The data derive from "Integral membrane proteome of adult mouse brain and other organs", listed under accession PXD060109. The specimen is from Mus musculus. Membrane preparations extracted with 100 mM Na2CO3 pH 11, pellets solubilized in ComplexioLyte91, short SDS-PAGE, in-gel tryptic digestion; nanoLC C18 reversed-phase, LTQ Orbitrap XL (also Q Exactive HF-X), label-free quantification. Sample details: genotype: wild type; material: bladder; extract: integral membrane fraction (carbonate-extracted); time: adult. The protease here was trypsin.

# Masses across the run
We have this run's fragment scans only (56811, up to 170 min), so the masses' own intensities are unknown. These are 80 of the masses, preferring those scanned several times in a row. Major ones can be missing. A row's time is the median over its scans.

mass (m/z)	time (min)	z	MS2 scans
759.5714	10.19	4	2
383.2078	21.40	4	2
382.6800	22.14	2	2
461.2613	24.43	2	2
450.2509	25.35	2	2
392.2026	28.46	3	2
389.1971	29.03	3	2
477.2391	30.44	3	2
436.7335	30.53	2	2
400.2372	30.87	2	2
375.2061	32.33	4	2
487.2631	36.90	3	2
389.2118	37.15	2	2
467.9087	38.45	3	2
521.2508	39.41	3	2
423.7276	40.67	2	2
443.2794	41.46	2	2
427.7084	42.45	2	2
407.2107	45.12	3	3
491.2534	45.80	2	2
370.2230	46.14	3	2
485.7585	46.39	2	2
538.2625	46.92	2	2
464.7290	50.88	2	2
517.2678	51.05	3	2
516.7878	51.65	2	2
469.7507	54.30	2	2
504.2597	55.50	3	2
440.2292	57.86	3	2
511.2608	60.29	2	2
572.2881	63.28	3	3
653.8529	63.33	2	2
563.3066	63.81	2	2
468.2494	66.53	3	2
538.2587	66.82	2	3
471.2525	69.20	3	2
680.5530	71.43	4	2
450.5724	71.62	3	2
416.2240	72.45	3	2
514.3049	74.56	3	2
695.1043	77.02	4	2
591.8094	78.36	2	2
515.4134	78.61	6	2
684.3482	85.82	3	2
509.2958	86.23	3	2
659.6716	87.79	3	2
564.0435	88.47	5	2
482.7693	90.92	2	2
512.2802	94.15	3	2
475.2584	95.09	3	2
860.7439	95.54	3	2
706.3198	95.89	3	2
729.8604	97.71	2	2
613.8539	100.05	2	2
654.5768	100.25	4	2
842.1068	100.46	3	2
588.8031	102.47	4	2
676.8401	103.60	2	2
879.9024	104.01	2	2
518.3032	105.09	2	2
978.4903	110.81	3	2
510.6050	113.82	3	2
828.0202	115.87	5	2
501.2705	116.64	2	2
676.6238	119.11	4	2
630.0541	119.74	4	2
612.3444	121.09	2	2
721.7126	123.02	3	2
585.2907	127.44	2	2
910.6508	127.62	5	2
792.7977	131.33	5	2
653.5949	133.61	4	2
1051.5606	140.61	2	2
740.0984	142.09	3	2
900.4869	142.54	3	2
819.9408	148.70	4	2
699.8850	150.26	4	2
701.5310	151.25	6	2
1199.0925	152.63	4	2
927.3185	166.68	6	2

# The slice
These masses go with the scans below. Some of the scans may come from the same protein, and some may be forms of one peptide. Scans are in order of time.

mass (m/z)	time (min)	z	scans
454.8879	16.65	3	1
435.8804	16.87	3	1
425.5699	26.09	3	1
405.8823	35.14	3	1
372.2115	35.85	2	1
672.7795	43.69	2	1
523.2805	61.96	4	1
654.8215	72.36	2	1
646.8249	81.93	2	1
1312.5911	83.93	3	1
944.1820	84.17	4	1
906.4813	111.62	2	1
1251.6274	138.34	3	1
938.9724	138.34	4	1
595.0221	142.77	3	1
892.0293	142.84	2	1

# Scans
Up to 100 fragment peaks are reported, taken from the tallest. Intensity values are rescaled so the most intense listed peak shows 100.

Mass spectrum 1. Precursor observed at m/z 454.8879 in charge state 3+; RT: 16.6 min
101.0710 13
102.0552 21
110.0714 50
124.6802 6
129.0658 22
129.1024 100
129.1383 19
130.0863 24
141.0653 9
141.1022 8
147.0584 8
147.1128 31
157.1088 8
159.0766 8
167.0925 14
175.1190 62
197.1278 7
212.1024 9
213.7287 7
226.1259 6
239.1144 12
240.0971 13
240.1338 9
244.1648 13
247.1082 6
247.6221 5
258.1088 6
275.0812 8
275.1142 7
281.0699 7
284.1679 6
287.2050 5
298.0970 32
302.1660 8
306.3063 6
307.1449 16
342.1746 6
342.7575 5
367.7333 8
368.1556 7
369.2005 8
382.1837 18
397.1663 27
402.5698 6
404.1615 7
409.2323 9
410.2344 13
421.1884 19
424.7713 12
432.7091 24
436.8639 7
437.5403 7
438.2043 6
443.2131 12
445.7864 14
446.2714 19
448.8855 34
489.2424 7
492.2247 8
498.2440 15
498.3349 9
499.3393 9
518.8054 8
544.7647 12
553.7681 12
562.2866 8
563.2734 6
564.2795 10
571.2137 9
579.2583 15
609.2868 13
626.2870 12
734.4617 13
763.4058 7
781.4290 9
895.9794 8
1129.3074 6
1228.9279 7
Best hit: QQELTHQEH[Carbamidomethyl]R [75%] / something else [25%]
From: Vinculin (Vcl, Q64727), if the peptide is right
Fragment matches: 175.1190: y(1)+ | 110.0714: imm H | 448.8855: prec-H2O+++ | 432.7091: y(6)++ | 102.0552: imm E | 382.1837: y(5)++ | 498.2440: y(3)+ | 240.0971: b(2)-NH3+ | 101.0710: a(1)+ | 609.2868: y(9)-NH3++ | 544.7647: y(8)-H2O++ | 239.1144: b(2)-H2O+ | 553.7681: y(8)++ | 157.1088: y(1)-H2O+ | 369.2005: y(2)+ | 489.2424: y(7)++ | 368.1556: b(3)-H2O+

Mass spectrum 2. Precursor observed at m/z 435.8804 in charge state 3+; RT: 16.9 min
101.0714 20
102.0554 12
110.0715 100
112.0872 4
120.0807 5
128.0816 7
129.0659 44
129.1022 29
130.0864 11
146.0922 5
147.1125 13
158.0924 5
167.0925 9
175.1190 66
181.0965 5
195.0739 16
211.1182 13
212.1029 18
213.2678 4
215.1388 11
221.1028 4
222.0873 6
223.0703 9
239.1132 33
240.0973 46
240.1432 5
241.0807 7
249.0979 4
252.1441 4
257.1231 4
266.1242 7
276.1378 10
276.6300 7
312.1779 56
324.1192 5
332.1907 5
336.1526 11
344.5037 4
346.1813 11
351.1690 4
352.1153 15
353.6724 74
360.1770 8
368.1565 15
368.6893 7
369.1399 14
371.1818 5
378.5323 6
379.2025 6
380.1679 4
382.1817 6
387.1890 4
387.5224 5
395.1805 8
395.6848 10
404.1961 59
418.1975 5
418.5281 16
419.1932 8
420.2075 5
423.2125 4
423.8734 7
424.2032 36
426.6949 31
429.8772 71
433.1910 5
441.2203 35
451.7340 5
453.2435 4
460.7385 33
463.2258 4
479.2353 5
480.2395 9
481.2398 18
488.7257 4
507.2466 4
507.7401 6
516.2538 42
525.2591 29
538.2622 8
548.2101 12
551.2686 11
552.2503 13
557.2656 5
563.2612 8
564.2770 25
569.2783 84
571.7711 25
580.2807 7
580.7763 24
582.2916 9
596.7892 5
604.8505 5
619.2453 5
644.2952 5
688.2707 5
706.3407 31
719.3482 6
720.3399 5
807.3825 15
Best hit: QQELTHQEHR [99%]
From: Vinculin (Vcl, Q64727)
Fragment matches: 110.0715: imm H | 569.2783: y(4)+ | 353.6724: y(5)++ | 429.8772: prec-H2O+++ | 175.1190: y(1)+ | 404.1961: y(6)++ | 312.1779: y(2)+ | 240.0973: b(2)-NH3+ | 516.2538: y(8)-H2O++ | 424.2032: b(7)-H2O++ | 441.2203: y(3)+ | 460.7385: y(7)++ | 239.1132: b(2)-H2O+ | 706.3407: y(5)+ | 525.2591: y(8)++ | 580.7763: y(9)-NH3++ | 101.0714: a(1)+ | 481.2398: b(4)-H2O+ | 807.3825: y(6)+ | 368.1565: b(3)-H2O+ | 369.1399: b(3)-NH3+ | 552.2503: y(4)-NH3+ | 102.0554: imm E | 551.2686: y(4)-H2O+ | 215.1388: internal LT | 395.6848: y(6)-NH3++ | 276.1378: y(4)-H2O++ | 582.2916: b(5)-H2O+ | 360.1770: b(6)-H2O++ | 266.1242: internal HQ | 580.2807: y(9)-H2O++ | 276.6300: y(4)-NH3++ | 719.3482: b(6)-H2O+ | 451.7340: y(7)-H2O++ | 158.0924: y(1)-NH3+ | 257.1231: b(2)+ | 423.2125: y(3)-H2O+ | 488.7257: b(8)-H2O++ | 112.0872: imm R-NH3

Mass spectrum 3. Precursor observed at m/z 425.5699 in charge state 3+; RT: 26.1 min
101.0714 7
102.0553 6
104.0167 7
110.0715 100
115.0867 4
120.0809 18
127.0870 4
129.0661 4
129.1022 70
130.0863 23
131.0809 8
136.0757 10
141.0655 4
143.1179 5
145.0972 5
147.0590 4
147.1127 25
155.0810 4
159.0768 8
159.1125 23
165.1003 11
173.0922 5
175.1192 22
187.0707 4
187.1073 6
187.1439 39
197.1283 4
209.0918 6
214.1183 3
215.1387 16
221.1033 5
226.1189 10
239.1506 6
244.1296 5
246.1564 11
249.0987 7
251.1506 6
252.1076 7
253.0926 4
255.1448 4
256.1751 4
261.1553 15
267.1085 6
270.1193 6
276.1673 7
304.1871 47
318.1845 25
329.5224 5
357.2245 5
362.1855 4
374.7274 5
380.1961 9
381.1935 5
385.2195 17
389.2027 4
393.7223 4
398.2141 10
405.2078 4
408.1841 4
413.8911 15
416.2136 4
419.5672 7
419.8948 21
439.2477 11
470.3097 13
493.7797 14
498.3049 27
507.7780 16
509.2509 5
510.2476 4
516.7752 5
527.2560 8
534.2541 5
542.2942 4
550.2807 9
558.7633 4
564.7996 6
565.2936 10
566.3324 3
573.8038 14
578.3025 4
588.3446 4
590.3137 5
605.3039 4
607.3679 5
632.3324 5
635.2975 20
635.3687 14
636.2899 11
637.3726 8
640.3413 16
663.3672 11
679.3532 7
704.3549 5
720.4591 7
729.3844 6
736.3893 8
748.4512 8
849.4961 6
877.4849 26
Best hit: VREIHLEHNK [99%]
From: Asporin (Aspn, Q99MQ4)
Fragment matches: 110.0715: imm H | 129.1022: y(1)-H2O+ | 498.3049: b(4)+ | 877.4849: b(7)+ | 147.1127: y(1)+ | 318.1845: b(5)++ | 130.0863: y(1)-NH3+ | 419.8948: prec-NH3+++ | 120.0809: b(2)-NH3++ | 385.2195: b(3)+ | 507.7780: b(8)++ | 640.3413: y(5)+ | 261.1553: y(2)+ | 635.3687: b(5)+ | 470.3097: a(4)+ | 439.2477: b(7)++ | 398.2141: y(3)+ | 380.1961: y(6)-H2O++ | 748.4512: b(6)+ | 527.2560: y(4)+ | 131.0809: y(2)++ | 249.0987: internal EH-H2O | 419.5672: prec-H2O+++ | 252.1076: internal HN | 267.1085: internal EH | 239.1506: b(2)-NH3+ | 564.7996: b(9)++ | 849.4961: a(7)+ | 102.0553: imm E | 251.1506: internal IH | 374.7274: b(6)++ | 244.1296: y(2)-NH3+ | 357.2245: a(3)+ | 509.2509: y(4)-H2O+ | 607.3679: a(5)+ | 389.2027: y(6)++ | 256.1751: b(2)+

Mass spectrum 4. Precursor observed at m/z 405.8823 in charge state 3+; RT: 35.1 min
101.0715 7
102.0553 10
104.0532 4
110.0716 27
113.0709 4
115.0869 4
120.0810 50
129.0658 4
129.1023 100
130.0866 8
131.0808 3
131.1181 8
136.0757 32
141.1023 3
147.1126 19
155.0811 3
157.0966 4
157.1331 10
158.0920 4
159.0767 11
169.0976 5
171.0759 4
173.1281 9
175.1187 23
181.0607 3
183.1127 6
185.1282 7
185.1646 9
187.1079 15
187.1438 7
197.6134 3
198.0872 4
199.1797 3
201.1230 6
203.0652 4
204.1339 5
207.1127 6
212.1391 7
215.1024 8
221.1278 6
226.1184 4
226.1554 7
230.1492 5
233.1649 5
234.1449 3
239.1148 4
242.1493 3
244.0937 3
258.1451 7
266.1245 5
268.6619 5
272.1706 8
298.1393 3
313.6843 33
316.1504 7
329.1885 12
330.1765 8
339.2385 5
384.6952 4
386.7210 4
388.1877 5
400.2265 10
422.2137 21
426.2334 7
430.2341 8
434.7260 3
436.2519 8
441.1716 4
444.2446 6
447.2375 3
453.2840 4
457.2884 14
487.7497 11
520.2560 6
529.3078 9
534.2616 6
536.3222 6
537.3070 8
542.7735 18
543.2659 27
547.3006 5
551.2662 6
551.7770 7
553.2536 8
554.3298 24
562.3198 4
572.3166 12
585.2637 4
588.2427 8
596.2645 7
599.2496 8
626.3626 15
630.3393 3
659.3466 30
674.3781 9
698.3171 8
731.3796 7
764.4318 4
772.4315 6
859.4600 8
Best hit: IQDSLSDK[Carbamidomethyl]PR [70%] / something else [30%]
From: Serum paraoxonase/lactonase 3 (Pon3, Q62087), if the peptide is right
Fragment matches: 659.3466: y(5)+ | 543.2659: y(9)-NH3++ | 175.1187: y(1)+ | 542.7735: y(9)-H2O++ | 457.2884: y(3)+ | 572.3166: y(4)+ | 487.7497: y(8)++ | 430.2341: y(7)++ | 330.1765: y(5)++ | 859.4600: y(7)+ | 272.1706: y(2)+ | 551.7770: y(9)++ | 101.0715: imm Q | 316.1504: internal DSL | 772.4315: y(6)+ | 158.0920: y(1)-NH3+ | 386.7210: y(6)++ | 298.1393: internal DSL-H2O | 242.1493: b(2)+

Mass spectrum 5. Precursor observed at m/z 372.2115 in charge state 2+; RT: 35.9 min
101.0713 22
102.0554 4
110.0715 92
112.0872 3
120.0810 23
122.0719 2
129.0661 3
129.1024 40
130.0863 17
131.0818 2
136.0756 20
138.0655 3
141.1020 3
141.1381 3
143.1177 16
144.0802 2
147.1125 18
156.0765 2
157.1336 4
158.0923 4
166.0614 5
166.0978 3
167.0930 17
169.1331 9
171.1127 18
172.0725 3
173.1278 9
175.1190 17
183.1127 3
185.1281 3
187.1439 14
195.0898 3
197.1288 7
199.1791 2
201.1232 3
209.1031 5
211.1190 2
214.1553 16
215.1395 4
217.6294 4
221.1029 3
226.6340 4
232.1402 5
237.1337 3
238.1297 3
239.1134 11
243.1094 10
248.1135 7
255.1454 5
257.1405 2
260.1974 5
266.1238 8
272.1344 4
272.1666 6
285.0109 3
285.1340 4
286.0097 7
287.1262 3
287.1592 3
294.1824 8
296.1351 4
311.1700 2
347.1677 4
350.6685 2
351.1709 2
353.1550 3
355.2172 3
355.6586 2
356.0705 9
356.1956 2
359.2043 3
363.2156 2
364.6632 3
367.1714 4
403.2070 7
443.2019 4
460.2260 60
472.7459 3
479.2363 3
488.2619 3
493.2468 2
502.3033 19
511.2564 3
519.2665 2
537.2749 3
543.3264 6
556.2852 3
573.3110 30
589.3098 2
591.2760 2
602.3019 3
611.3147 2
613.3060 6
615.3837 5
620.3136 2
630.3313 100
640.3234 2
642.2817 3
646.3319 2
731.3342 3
Best hit: LGLGNNR [95%]
From: Asporin (Aspn, Q99MQ4)
Fragment matches: 630.3313: y(6)+ | 460.2260: y(4)+ | 573.3110: y(5)+ | 171.1127: b(2)+ | 175.1190: y(1)+ | 143.1177: a(2)+ | 403.2070: y(3)+ | 613.3060: y(6)-NH3+ | 158.0923: y(1)-NH3+ | 443.2019: y(4)-NH3+ | 272.1344: y(2)-NH3+ | 287.1592: y(5)++ | 112.0872: imm R-NH3 | 556.2852: y(5)-NH3+

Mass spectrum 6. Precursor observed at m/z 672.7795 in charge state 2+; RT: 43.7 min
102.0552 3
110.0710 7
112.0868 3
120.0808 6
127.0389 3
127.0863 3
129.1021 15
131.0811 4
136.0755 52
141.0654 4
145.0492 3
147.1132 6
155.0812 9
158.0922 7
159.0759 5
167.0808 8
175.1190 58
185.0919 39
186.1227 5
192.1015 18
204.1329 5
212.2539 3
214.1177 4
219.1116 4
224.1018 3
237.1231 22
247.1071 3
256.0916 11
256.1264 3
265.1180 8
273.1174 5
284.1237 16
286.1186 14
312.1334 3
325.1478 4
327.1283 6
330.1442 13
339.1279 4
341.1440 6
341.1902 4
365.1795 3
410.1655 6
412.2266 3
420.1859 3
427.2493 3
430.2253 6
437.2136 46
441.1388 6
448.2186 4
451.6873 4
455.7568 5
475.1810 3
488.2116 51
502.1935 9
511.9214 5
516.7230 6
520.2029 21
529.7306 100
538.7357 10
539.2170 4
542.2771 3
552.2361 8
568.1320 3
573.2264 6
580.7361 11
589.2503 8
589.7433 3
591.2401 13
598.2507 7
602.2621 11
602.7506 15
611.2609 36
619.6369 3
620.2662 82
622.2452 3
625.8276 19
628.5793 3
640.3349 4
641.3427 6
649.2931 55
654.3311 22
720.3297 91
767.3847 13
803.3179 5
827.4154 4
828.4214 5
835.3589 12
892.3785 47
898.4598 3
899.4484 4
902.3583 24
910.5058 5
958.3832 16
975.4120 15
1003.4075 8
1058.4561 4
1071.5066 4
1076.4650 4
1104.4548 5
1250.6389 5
Best hit: no reliable match

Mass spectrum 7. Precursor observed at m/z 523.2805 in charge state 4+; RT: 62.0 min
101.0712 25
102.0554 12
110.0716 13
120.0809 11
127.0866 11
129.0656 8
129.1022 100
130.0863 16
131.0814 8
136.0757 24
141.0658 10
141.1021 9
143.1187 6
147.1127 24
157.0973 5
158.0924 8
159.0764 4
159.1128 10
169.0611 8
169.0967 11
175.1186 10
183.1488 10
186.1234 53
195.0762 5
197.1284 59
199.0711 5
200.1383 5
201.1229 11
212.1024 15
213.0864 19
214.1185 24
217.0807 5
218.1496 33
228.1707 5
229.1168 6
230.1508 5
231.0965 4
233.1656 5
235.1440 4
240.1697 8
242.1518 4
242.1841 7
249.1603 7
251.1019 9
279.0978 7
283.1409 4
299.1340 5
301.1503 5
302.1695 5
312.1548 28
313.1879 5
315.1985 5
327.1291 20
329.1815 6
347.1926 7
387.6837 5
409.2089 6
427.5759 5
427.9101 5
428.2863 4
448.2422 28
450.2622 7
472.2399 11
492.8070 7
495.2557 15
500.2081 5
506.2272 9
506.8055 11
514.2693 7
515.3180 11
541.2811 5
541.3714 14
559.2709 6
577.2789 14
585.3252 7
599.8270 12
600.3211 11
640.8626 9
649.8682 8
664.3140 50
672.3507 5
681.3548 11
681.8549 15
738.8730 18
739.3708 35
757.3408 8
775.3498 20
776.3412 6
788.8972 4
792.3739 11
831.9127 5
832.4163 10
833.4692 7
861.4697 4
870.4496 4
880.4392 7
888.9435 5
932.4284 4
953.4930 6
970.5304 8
Best hit: no confident match

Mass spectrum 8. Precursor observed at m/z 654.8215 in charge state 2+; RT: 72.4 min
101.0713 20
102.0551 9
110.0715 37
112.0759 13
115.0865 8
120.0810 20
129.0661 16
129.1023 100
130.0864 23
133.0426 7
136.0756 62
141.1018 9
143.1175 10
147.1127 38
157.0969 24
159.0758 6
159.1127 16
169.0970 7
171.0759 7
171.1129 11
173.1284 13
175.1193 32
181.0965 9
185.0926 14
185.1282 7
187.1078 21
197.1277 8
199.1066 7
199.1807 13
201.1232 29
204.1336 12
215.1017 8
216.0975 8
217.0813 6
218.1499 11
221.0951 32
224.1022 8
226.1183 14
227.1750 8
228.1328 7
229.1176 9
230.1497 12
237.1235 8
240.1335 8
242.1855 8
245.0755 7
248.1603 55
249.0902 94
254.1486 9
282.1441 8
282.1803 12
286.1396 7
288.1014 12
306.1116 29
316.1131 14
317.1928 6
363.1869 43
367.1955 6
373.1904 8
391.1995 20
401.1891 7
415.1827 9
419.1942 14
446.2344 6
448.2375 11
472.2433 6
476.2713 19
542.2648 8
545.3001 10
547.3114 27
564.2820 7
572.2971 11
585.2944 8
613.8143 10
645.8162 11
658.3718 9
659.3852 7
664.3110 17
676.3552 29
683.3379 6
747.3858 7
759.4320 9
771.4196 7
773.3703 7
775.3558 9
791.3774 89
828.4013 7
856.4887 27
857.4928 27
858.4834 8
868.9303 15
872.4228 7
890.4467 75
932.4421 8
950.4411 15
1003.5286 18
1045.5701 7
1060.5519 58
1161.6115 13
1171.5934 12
Best hit: M[Oxidation]TGLVDEAIDTK [99%]
From: Vinculin (Vcl, Q64727)
Fragment matches: 129.1023: y(1)-H2O+ | 249.0902: b(2)+ | 791.3774: y(7)+ | 890.4467: y(8)+ | 1060.5519: y(10)+ | 248.1603: y(2)+ | 363.1869: y(3)+ | 147.1127: y(1)+ | 221.0951: a(2)+ | 676.3552: y(6)+ | 306.1116: b(3)+ | 201.1232: internal ID-CO | 547.3114: y(5)+ | 130.0864: y(1)-NH3+ | 187.1078: internal VD-CO | 391.1995: a(4)+ | 476.2713: y(4)+ | 1003.5286: y(9)+ | 316.1131: internal DEA | 419.1942: b(4)+ | 185.0926: b(2)-CH4SO+ | 230.1497: y(2)-H2O+ | 288.1014: b(3)-H2O+ | 171.1129: internal GL | 645.8162: prec-H2O++ | 572.2971: y(11)-H2O++ | 143.1175: internal GL-CO | 415.1827: internal VDEA | 229.1176: internal ID | 102.0551: imm E | 215.1017: internal VD | 401.1891: b(4)-H2O+ | 773.3703: y(7)-H2O+ | 245.0755: internal DE | 185.1282: internal AI | 159.0758: internal TG | 217.0813: internal DT

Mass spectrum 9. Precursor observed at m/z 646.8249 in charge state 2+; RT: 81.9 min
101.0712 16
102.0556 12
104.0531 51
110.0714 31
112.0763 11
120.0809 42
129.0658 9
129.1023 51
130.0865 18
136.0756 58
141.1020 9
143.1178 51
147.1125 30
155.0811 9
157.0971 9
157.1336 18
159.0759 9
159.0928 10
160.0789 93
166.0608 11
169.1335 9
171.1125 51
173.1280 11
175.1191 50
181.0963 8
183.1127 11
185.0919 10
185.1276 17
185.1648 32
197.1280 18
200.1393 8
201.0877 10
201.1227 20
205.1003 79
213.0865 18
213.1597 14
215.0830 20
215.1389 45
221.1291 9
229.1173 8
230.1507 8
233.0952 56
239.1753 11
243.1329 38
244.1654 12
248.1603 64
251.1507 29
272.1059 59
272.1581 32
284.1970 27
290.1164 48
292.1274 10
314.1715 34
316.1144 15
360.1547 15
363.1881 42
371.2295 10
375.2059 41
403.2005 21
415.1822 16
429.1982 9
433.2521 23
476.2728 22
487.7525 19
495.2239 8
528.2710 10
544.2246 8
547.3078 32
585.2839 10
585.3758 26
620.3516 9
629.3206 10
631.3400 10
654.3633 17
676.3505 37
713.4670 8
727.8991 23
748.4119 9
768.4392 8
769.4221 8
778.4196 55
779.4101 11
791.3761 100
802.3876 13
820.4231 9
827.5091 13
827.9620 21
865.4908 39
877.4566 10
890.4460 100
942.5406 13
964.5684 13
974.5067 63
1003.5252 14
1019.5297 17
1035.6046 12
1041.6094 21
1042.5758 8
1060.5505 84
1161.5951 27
Compared with scan 8, this peptide measures about 15.99 Da lighter. The peaks in common include scan 8's y(3)+, y(4)+, y(5)+, y(6)+, y(7)+, y(8)+, y(9)+ and y(10)+. Shifted by that mass: scan 8's b(2)+ to 233.0952, b(3)+ to 290.1164, b(4)+ to 403.2005.
Best hit: MTGLVDEAIDTK [99%]
From: Vinculin (Vcl, Q64727)
Fragment matches: 890.4460: y(8)+ | 791.3761: y(7)+ | 1060.5505: y(10)+ | 205.1003: a(2)+ | 248.1603: y(2)+ | 272.1059: b(3)-H2O+ | 233.0952: b(2)+ | 129.1023: y(1)-H2O+ | 104.0531: imm M | 290.1164: b(3)+ | 363.1881: y(3)+ | 375.2059: a(4)+ | 676.3505: y(6)+ | 314.1715: internal EAI | 272.1581: internal TGL | 547.3078: y(5)+ | 147.1125: y(1)+ | 1161.5951: y(11)+ | 476.2728: y(4)+ | 403.2005: b(4)+ | 215.0830: b(2)-H2O+ | 130.0865: y(1)-NH3+ | 415.1822: internal VDEA | 316.1144: internal DEA | 1003.5252: y(9)+ | 102.0556: imm E | 371.2295: internal TGLV | 429.1982: internal DEAI | 230.1507: y(2)-H2O+

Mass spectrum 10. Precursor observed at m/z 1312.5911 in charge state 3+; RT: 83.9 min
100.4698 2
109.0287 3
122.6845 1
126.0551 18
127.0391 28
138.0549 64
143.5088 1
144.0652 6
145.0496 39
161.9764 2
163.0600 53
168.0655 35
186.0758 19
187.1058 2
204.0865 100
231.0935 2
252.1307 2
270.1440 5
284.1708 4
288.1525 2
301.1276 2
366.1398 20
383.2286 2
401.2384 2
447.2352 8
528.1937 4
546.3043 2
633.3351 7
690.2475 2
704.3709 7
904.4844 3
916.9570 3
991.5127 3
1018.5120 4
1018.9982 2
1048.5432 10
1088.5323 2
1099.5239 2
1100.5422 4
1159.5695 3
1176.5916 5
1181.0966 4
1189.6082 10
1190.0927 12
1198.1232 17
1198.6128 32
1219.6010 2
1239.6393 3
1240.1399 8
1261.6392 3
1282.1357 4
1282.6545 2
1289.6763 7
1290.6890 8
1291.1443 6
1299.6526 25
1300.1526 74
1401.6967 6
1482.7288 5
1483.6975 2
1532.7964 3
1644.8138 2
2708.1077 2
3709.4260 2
Best hit: VSTLYANN[Glycan:HexNAc2Hex7]GSVLQGSTVASVYHK [90%]
From: Serum paraoxonase/lactonase 3 (Pon3, Q62087)
Fragment matches: 204.0865: HexNAc | 1300.1526: Y1++ isotope | 138.0549: HexNAc fragment | 168.0655: HexNAc-2H2O | 1299.6526: Y1++ | 366.1398: HexHexNAc | 186.0758: HexNAc-H2O | 1198.1232: Y0++ | 1048.5432: y(10)+ | 1290.6890: y(12)+ isotope | 447.2352: y(3)+ | 704.3709: y(6)+ | 633.3351: y(5)+ | 1289.6763: y(12)+ | 144.0652: HexNAc fragment | 270.1440: b(3)-H2O+ | 1176.5916: y(11)+ | 528.1937: Hex2HexNAc | 284.1708: y(2)+ | 904.4844: y(8)+ | 1532.7964: y(15)+ | 991.5127: y(9)+ | 1159.5695: y(11)-NH3+ | 288.1525: b(3)+ | 383.2286: b(4)-H2O+ | 301.1276: internal YH | 546.3043: y(4)+ | 1088.5323: b(11)-H2O+ | 401.2384: b(4)+ | 187.1058: b(2)+

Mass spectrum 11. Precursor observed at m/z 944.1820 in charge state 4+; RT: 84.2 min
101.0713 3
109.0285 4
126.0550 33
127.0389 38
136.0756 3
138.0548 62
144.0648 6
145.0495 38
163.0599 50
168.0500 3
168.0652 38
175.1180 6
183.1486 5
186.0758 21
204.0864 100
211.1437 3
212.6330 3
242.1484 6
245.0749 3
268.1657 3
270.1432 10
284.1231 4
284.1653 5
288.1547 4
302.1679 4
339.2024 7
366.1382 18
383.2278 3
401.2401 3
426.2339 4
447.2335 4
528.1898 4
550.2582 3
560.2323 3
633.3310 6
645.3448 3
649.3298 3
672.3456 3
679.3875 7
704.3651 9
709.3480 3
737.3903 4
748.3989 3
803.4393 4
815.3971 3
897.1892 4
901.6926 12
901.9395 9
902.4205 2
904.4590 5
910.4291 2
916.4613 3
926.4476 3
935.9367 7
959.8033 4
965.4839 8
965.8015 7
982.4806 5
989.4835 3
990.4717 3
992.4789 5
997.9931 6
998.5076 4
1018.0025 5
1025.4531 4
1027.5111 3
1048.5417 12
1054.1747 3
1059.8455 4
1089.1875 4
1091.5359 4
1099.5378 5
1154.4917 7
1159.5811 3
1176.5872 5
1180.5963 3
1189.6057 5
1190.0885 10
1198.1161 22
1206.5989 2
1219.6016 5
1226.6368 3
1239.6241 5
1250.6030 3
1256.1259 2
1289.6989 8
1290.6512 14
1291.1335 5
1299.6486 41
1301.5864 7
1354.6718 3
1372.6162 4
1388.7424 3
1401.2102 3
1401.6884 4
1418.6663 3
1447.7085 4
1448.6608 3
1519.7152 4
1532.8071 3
Best hit: VSTLYANN[Glycan:HexNAc2Hex6]GSVLQGSTVASVYHK [90%]
From: Serum paraoxonase/lactonase 3 (Pon3, Q62087)
Fragment matches: 204.0864: HexNAc | 138.0548: HexNAc fragment | 1299.6486: Y1++ | 168.0652: HexNAc-2H2O | 1198.1161: Y0++ | 186.0758: HexNAc-H2O | 366.1382: HexHexNAc | 1048.5417: y(10)+ | 270.1432: b(3)-H2O+ | 704.3651: y(6)+ | 1289.6989: y(12)+ | 997.9931: y(19)++ | 633.3310: y(5)+ | 242.1484: internal LQ | 144.0648: HexNAc fragment | 1176.5872: y(11)+ | 288.1547: b(3)+ | 447.2335: y(3)+ | 803.4393: y(7)+ | 302.1679: y(8)+++ | 528.1898: Hex2HexNAc | 1159.5811: y(11)-NH3+ | 1388.7424: y(13)+ | 383.2278: b(4)-H2O+ | 916.4613: y(18)++ | 989.4835: b(10)-H2O+ | 645.3448: y(12)++ | 101.0713: imm Q | 1401.2102: Y2++ | 990.4717: b(10)-NH3+ | 401.2401: b(4)+ | 1532.8071: y(15)+ | 136.0756: imm Y | 902.4205: b(9)-H2O+

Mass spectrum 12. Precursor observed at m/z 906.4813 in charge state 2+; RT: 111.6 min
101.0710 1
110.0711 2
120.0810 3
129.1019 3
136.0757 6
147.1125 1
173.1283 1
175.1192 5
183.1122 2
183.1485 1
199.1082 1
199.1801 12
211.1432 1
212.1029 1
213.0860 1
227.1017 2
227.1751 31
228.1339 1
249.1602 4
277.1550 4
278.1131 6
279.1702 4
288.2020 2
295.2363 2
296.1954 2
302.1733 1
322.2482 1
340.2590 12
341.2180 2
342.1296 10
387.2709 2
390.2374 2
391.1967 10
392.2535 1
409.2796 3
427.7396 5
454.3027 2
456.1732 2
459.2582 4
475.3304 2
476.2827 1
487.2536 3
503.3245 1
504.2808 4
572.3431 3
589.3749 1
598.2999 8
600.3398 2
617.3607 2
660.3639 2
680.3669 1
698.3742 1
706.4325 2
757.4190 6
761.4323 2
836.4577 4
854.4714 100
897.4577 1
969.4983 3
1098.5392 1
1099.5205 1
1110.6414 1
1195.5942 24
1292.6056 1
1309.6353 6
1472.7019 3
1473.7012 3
Best hit: LLIYNPEDPPGSEVLR [99%]
From: Serum paraoxonase/lactonase 3 (Pon3, Q62087)
Fragment matches: 854.4714: y(8)+ | 227.1751: b(2)+ | 1195.5942: y(11)+ | 199.1801: a(2)+ | 340.2590: b(3)+ | 391.1967: internal IYN | 342.1296: internal PED | 598.2999: y(11)++ | 136.0757: imm Y | 757.4190: y(7)+ | 278.1131: internal YN | 1309.6353: y(12)+ | 427.7396: y(8)++ | 175.1192: y(1)+ | 836.4577: y(8)-H2O+ | 249.1602: internal IY-CO | 277.1550: internal IY | 504.2808: internal LIYN | 969.4983: y(9)+ | 1473.7012: y(13)+ isotope | 1472.7019: y(13)+ | 390.2374: internal LIY | 456.1732: internal NPED | 660.3639: y(6)+ | 617.3607: b(5)+ | 475.3304: a(4)+ | 387.2709: y(3)+ | 600.3398: b(5)-NH3+ | 227.1017: internal PE | 288.2020: y(2)+ | 199.1082: internal PE-CO | 503.3245: b(4)+ | 1098.5392: y(10)+ | 1292.6056: y(12)-NH3+ | 212.1029: internal NP | 322.2482: b(3)-H2O+ | 213.0860: internal DP

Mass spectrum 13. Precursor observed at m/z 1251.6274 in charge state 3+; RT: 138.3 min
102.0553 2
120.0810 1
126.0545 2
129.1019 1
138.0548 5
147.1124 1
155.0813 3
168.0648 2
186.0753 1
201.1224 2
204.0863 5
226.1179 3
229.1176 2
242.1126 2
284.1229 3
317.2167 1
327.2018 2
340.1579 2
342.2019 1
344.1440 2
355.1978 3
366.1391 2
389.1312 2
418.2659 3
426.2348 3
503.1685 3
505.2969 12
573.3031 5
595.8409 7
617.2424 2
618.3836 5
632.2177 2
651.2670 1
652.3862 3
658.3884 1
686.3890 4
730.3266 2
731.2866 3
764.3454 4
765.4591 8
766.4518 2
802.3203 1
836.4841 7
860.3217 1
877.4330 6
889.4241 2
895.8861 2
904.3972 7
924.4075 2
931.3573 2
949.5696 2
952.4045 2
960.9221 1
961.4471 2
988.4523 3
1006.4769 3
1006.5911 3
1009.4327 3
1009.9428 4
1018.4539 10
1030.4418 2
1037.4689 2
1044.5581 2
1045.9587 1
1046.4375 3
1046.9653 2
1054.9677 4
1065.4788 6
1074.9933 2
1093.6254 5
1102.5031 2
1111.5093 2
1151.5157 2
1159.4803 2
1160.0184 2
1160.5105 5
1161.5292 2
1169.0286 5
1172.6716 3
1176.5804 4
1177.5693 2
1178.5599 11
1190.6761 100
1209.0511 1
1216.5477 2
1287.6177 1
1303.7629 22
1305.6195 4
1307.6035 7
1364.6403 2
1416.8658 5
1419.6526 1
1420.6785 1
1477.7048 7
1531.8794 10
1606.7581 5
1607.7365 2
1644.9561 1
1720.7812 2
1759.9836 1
Best hit: ATE[Methyl]PQNC[Carbamidomethyl]HLIEGLENGSEDIDILPSGLAFISTGLK [50%] / something else [50%]
From: Serum paraoxonase/lactonase 3 (Pon3, Q62087), if the peptide is right
Fragment matches: 1190.6761: y(12)+ | 1303.7629: y(13)+ | 505.2969: y(5)+ | 1178.5599: b(10)+ | 1531.8794: y(15)+ | 765.4591: y(7)+ | 595.8409: y(12)++ | 1307.6035: b(11)+ | 836.4841: y(8)+ | 1477.7048: b(13)+ | 1065.4788: b(9)+ | 1416.8658: y(14)+ | 1093.6254: y(11)+ | 1606.7581: b(14)+ | 1169.0286: b(21)++ | 618.3836: y(6)+ | 1160.5105: b(21)-NH3++ | 573.3031: internal PSGLAF | 1054.9677: b(19)++ | 652.3862: y(13)++ | 1172.6716: y(12)-H2O+ | 226.1179: internal PQ | 1006.5911: y(10)+ | 155.0813: b(2)-H2O+ | 418.2659: y(4)+ | 426.2348: internal PSGLA | 988.4523: b(18)-H2O++ | 355.1978: internal LPSG | 1046.4375: b(19)-NH3++ | 229.1176: internal DI | 766.4518: y(15)++ | 201.1224: y(4)-NH3++ | 1364.6403: b(12)+ | 949.5696: y(9)+ | 1216.5477: b(22)-H2O++ | 952.4045: b(8)+ | 389.1312: internal GSED | 924.4075: b(17)-NH3++ | 1111.5093: b(20)++ | 1102.5031: b(20)-H2O++ | 1720.7812: b(15)+ | 1160.0184: b(21)-H2O++ | 889.4241: b(16)++ | 242.1126: internal PSG | 344.1440: internal DID | 1161.5292: b(10)-NH3+ | 102.0553: imm E | 1644.9561: y(16)+ | 1759.9836: y(17)+ | 317.2167: y(3)+ | 342.2019: internal IDI | 129.1019: y(1)-H2O+ | 147.1124: y(1)+ | 1045.9587: b(19)-H2O++ | 120.0810: imm F

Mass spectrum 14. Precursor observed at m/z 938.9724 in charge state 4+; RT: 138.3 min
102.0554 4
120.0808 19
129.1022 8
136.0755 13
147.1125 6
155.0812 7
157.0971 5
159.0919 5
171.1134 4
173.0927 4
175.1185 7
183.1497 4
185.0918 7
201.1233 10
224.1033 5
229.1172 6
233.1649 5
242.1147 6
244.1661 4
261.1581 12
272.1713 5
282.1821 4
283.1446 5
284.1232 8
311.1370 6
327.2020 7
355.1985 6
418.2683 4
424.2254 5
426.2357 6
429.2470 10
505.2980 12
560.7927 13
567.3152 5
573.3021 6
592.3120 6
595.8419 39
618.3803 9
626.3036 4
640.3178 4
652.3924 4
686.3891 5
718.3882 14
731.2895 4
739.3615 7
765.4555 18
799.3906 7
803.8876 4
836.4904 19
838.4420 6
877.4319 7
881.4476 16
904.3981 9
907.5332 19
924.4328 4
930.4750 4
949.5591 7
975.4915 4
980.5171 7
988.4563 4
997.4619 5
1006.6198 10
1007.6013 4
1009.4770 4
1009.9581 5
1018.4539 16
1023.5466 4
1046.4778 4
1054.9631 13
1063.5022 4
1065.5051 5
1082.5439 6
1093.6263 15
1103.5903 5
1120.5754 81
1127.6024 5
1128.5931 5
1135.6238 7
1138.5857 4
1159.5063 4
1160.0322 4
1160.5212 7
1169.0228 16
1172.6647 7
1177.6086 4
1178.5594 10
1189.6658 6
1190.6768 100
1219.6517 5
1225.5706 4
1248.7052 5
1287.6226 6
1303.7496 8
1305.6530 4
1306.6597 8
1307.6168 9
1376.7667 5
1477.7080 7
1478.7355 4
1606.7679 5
Best hit: ATE[Methyl]PQNC[Carbamidomethyl]HLIEGLENGSEDIDILPSGLAFISTGLK [30%] / ATEPQNC[Carbamidomethyl]HLIE[Methyl]GLENGSEDIDILPSGLAFISTGLK [25%] / something else [45%]
These differ only in where the modification sits.
From: Serum paraoxonase/lactonase 3 (Pon3, Q62087), if the peptide is right
Fragment matches under the best match: 1190.6768: y(12)+ | 595.8419: y(12)++ | 120.0808: imm F | 836.4904: y(8)+ | 765.4555: y(7)+ | 1169.0228: b(21)++ | 1093.6263: y(11)+ | 1054.9631: b(19)++ | 505.2980: y(5)+ | 261.1581: internal FI | 201.1233: y(4)-NH3++ | 1178.5594: b(10)+ | 1307.6168: b(11)+ | 618.3803: y(6)+ | 129.1022: y(1)-H2O+ | 1303.7496: y(13)+ | 739.3615: b(13)++ | 949.5591: y(9)+ | 185.0918: internal PS | 1477.7080: b(13)+ | 1160.5212: b(21)-NH3++ | 1172.6647: y(12)-H2O+ | 155.0812: b(2)-H2O+ | 355.1985: internal LPSG | 147.1125: y(1)+ | 426.2357: internal PSGLA | 229.1172: internal DI | 573.3021: internal PSGLAF | 242.1147: internal PSG | 233.1649: internal FI-CO | 224.1033: internal PSG-H2O | 997.4619: b(18)++ | 1606.7679: b(14)+ | 157.0971: internal PS-CO | 418.2683: y(4)+ | 102.0554: imm E | 652.3924: y(13)++ | 1138.5857: y(22)++ | 988.4563: b(18)-H2O++ | 173.0927: b(2)+ | 1160.0322: b(21)-H2O++ | 171.1134: internal GL | 803.8876: b(14)++ | 924.4328: b(17)-NH3++ | 1225.5706: b(22)++

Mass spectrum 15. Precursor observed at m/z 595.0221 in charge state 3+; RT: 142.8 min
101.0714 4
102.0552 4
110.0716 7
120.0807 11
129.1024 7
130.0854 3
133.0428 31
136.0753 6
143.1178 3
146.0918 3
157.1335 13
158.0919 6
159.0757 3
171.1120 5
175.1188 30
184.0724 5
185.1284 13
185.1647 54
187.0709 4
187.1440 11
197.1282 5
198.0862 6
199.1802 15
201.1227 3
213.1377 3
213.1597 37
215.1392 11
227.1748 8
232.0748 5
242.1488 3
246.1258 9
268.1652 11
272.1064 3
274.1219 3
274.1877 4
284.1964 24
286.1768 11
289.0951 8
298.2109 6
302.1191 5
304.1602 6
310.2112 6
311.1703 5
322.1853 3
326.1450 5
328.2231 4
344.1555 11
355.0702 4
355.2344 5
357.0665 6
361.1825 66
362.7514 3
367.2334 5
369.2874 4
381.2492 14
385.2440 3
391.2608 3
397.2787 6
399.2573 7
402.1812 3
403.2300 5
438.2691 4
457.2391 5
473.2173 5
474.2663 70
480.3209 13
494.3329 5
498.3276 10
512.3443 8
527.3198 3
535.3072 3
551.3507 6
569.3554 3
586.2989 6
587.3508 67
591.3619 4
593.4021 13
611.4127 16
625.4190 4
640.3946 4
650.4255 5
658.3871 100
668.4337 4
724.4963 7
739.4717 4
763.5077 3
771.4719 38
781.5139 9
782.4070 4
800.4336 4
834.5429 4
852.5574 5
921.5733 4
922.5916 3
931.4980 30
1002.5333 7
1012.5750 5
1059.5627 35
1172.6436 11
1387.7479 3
Best hit: LVALTLLGAC[Carbamidomethyl]LALIGER [99%]
From: Serum paraoxonase/lactonase 3 (Pon3, Q62087)
Fragment matches: 658.3871: y(6)+ | 474.2663: y(4)+ | 587.3508: y(5)+ | 361.1825: y(3)+ | 185.1647: a(2)+ | 771.4719: y(7)+ | 213.1597: b(2)+ | 1059.5627: y(10)+ | 133.0428: imm C(cam) | 931.4980: y(8)+ | 175.1188: y(1)+ | 284.1964: b(3)+ | 611.4127: b(6)+ | 199.1802: internal LL-CO | 157.1335: internal AL-CO | 480.3209: b(5)-H2O+ | 593.4021: b(6)-H2O+ | 185.1284: internal AL | 286.1768: internal ALT | 1172.6436: y(11)+ | 344.1555: y(3)-NH3+ | 268.1652: internal ALT-H2O | 187.1440: internal LT-CO | 215.1392: internal LT | 498.3276: b(5)+ | 246.1258: internal C[Carbamidomethyl]L-CO | 781.5139: b(8)+ | 289.0951: internal GAC[Carbamidomethyl] | 227.1748: internal LL | 1002.5333: y(9)+ | 724.4963: b(7)+ | 399.2573: internal ALTL | 158.0919: y(1)-NH3+ | 397.2787: b(4)+ | 298.2109: internal LAL | 310.2112: internal LTL-H2O | 304.1602: y(2)+ | 171.1120: internal VA | 1012.5750: b(10)+ | 457.2391: y(4)-NH3+ | 852.5574: b(9)+ | 197.1282: internal LT-H2O | 232.0748: internal AC[Carbamidomethyl] | 355.2344: internal LLGA | 834.5429: b(9)-H2O+ | 328.2231: internal LTL | 102.0552: imm E | 187.0709: internal GE | 369.2874: a(4)+ | 763.5077: b(8)-H2O+ | 242.1488: internal LGA | 402.1812: internal LGAC[Carbamidomethyl] | 159.0757: internal GE-CO | 143.1178: internal VA-CO | 274.1219: internal C[Carbamidomethyl]L | 385.2440: internal VALT

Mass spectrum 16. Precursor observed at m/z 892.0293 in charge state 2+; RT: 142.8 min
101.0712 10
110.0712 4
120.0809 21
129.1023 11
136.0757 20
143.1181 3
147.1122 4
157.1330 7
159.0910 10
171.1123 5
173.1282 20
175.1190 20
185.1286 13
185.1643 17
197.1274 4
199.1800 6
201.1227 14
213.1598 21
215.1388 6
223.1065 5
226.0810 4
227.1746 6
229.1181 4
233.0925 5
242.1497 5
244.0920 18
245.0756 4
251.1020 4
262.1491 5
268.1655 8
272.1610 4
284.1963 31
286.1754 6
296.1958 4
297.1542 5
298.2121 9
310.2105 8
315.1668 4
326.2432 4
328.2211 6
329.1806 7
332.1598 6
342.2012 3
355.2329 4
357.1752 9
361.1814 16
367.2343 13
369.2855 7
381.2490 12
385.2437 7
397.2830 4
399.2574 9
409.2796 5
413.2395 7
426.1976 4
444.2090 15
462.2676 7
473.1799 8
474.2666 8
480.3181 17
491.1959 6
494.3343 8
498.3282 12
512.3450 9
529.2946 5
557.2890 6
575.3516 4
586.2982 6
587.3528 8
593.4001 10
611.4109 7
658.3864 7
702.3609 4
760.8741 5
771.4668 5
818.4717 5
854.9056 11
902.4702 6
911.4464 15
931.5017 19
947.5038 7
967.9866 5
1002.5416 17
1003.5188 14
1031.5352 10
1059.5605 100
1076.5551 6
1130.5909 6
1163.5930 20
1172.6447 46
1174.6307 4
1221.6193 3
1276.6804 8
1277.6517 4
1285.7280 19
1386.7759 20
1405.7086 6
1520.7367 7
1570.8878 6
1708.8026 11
Same neutral mass as scan 15, in a different charge state and at about the same time. Shared peaks include scan 15's y(4)+, y(5)+, y(6)+, y(7)+, y(8)+, y(9)+, y(10)+ and y(11)+.
Best hit: LVALTLLGAC[Carbamidomethyl]LALIGER [99%]
From: Serum paraoxonase/lactonase 3 (Pon3, Q62087)
Fragment matches: 1059.5605: y(10)+ | 1172.6447: y(11)+ | 284.1963: b(3)+ | 213.1598: b(2)+ | 1386.7759: y(13)+ | 175.1190: y(1)+ | 931.5017: y(8)+ | 1285.7280: y(12)+ | 1002.5416: y(9)+ | 480.3181: b(5)-H2O+ | 185.1643: a(2)+ | 361.1814: y(3)+ | 185.1286: internal AL | 498.3282: b(5)+ | 593.4001: b(6)-H2O+ | 298.2121: internal LAL | 399.2574: internal ALTL | 268.1655: internal ALT-H2O | 474.2666: y(4)+ | 587.3528: y(5)+ | 310.2105: internal LTL-H2O | 385.2437: internal VALT | 658.3864: y(6)+ | 413.2395: internal LIGE | 611.4109: b(6)+ | 157.1330: internal AL-CO | 369.2855: a(4)+ | 215.1388: internal LT | 1570.8878: y(15)+ | 328.2211: internal LTL | 227.1746: internal LL | 286.1754: internal ALT | 199.1800: internal LL-CO | 242.1497: internal LGA | 171.1123: internal VA | 771.4668: y(7)+ | 397.2830: b(4)+ | 355.2329: internal LLGA | 197.1274: internal LT-H2O | 143.1181: internal VA-CO

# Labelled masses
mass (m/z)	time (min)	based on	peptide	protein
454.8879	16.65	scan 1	QQELTHQEH[Carbamidomethyl]R (uncertain)	Vcl, if the peptide is right
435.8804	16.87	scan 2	QQELTHQEHR	Vcl
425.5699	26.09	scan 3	VREIHLEHNK	Aspn
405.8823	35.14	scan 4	IQDSLSDK[Carbamidomethyl]PR (uncertain)	Pon3, if the peptide is right
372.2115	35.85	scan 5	LGLGNNR	Aspn
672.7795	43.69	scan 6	unlabelled	-
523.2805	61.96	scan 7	unlabelled	-
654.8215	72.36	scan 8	M[Oxidation]TGLVDEAIDTK	Vcl
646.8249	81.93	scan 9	MTGLVDEAIDTK	Vcl
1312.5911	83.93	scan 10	VSTLYANN[Glycan:HexNAc2Hex7]GSVLQGSTVASVYHK	Pon3
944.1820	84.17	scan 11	VSTLYANN[Glycan:HexNAc2Hex6]GSVLQGSTVASVYHK	Pon3
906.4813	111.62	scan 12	LLIYNPEDPPGSEVLR	Pon3
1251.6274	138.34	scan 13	ATE[Methyl]PQNC[Carbamidomethyl]HLIEGLENGSEDIDILPSGLAFISTGLK (only a guess)	Pon3, if the peptide is right
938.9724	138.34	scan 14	ATE[Methyl]PQNC[Carbamidomethyl]HLIEGLENGSEDIDILPSGLAFISTGLK (only a guess)	Pon3, if the peptide is right
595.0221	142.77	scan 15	LVALTLLGAC[Carbamidomethyl]LALIGER	Pon3
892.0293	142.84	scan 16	LVALTLLGAC[Carbamidomethyl]LALIGER	Pon3

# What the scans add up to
- Scans 2, 8 and 9: 2 peptides of Vinculin (Vcl, Q64727). These scans cover residues 179-188 and 709-720 of its 1066 residues. Scan 1 may belong here too.
- Scans 3 and 5: 2 peptides of Asporin (Aspn, Q99MQ4). These scans cover residues 263-269 and 284-293 of its 373 residues.
- Scans 10, 11, 12, 15 and 16: 3 peptides of Serum paraoxonase/lactonase 3 (Pon3, Q62087). These scans cover residues 4-20, 290-305 and 316-338 of its 354 residues. Scans 4, 13 and 14 may belong here too.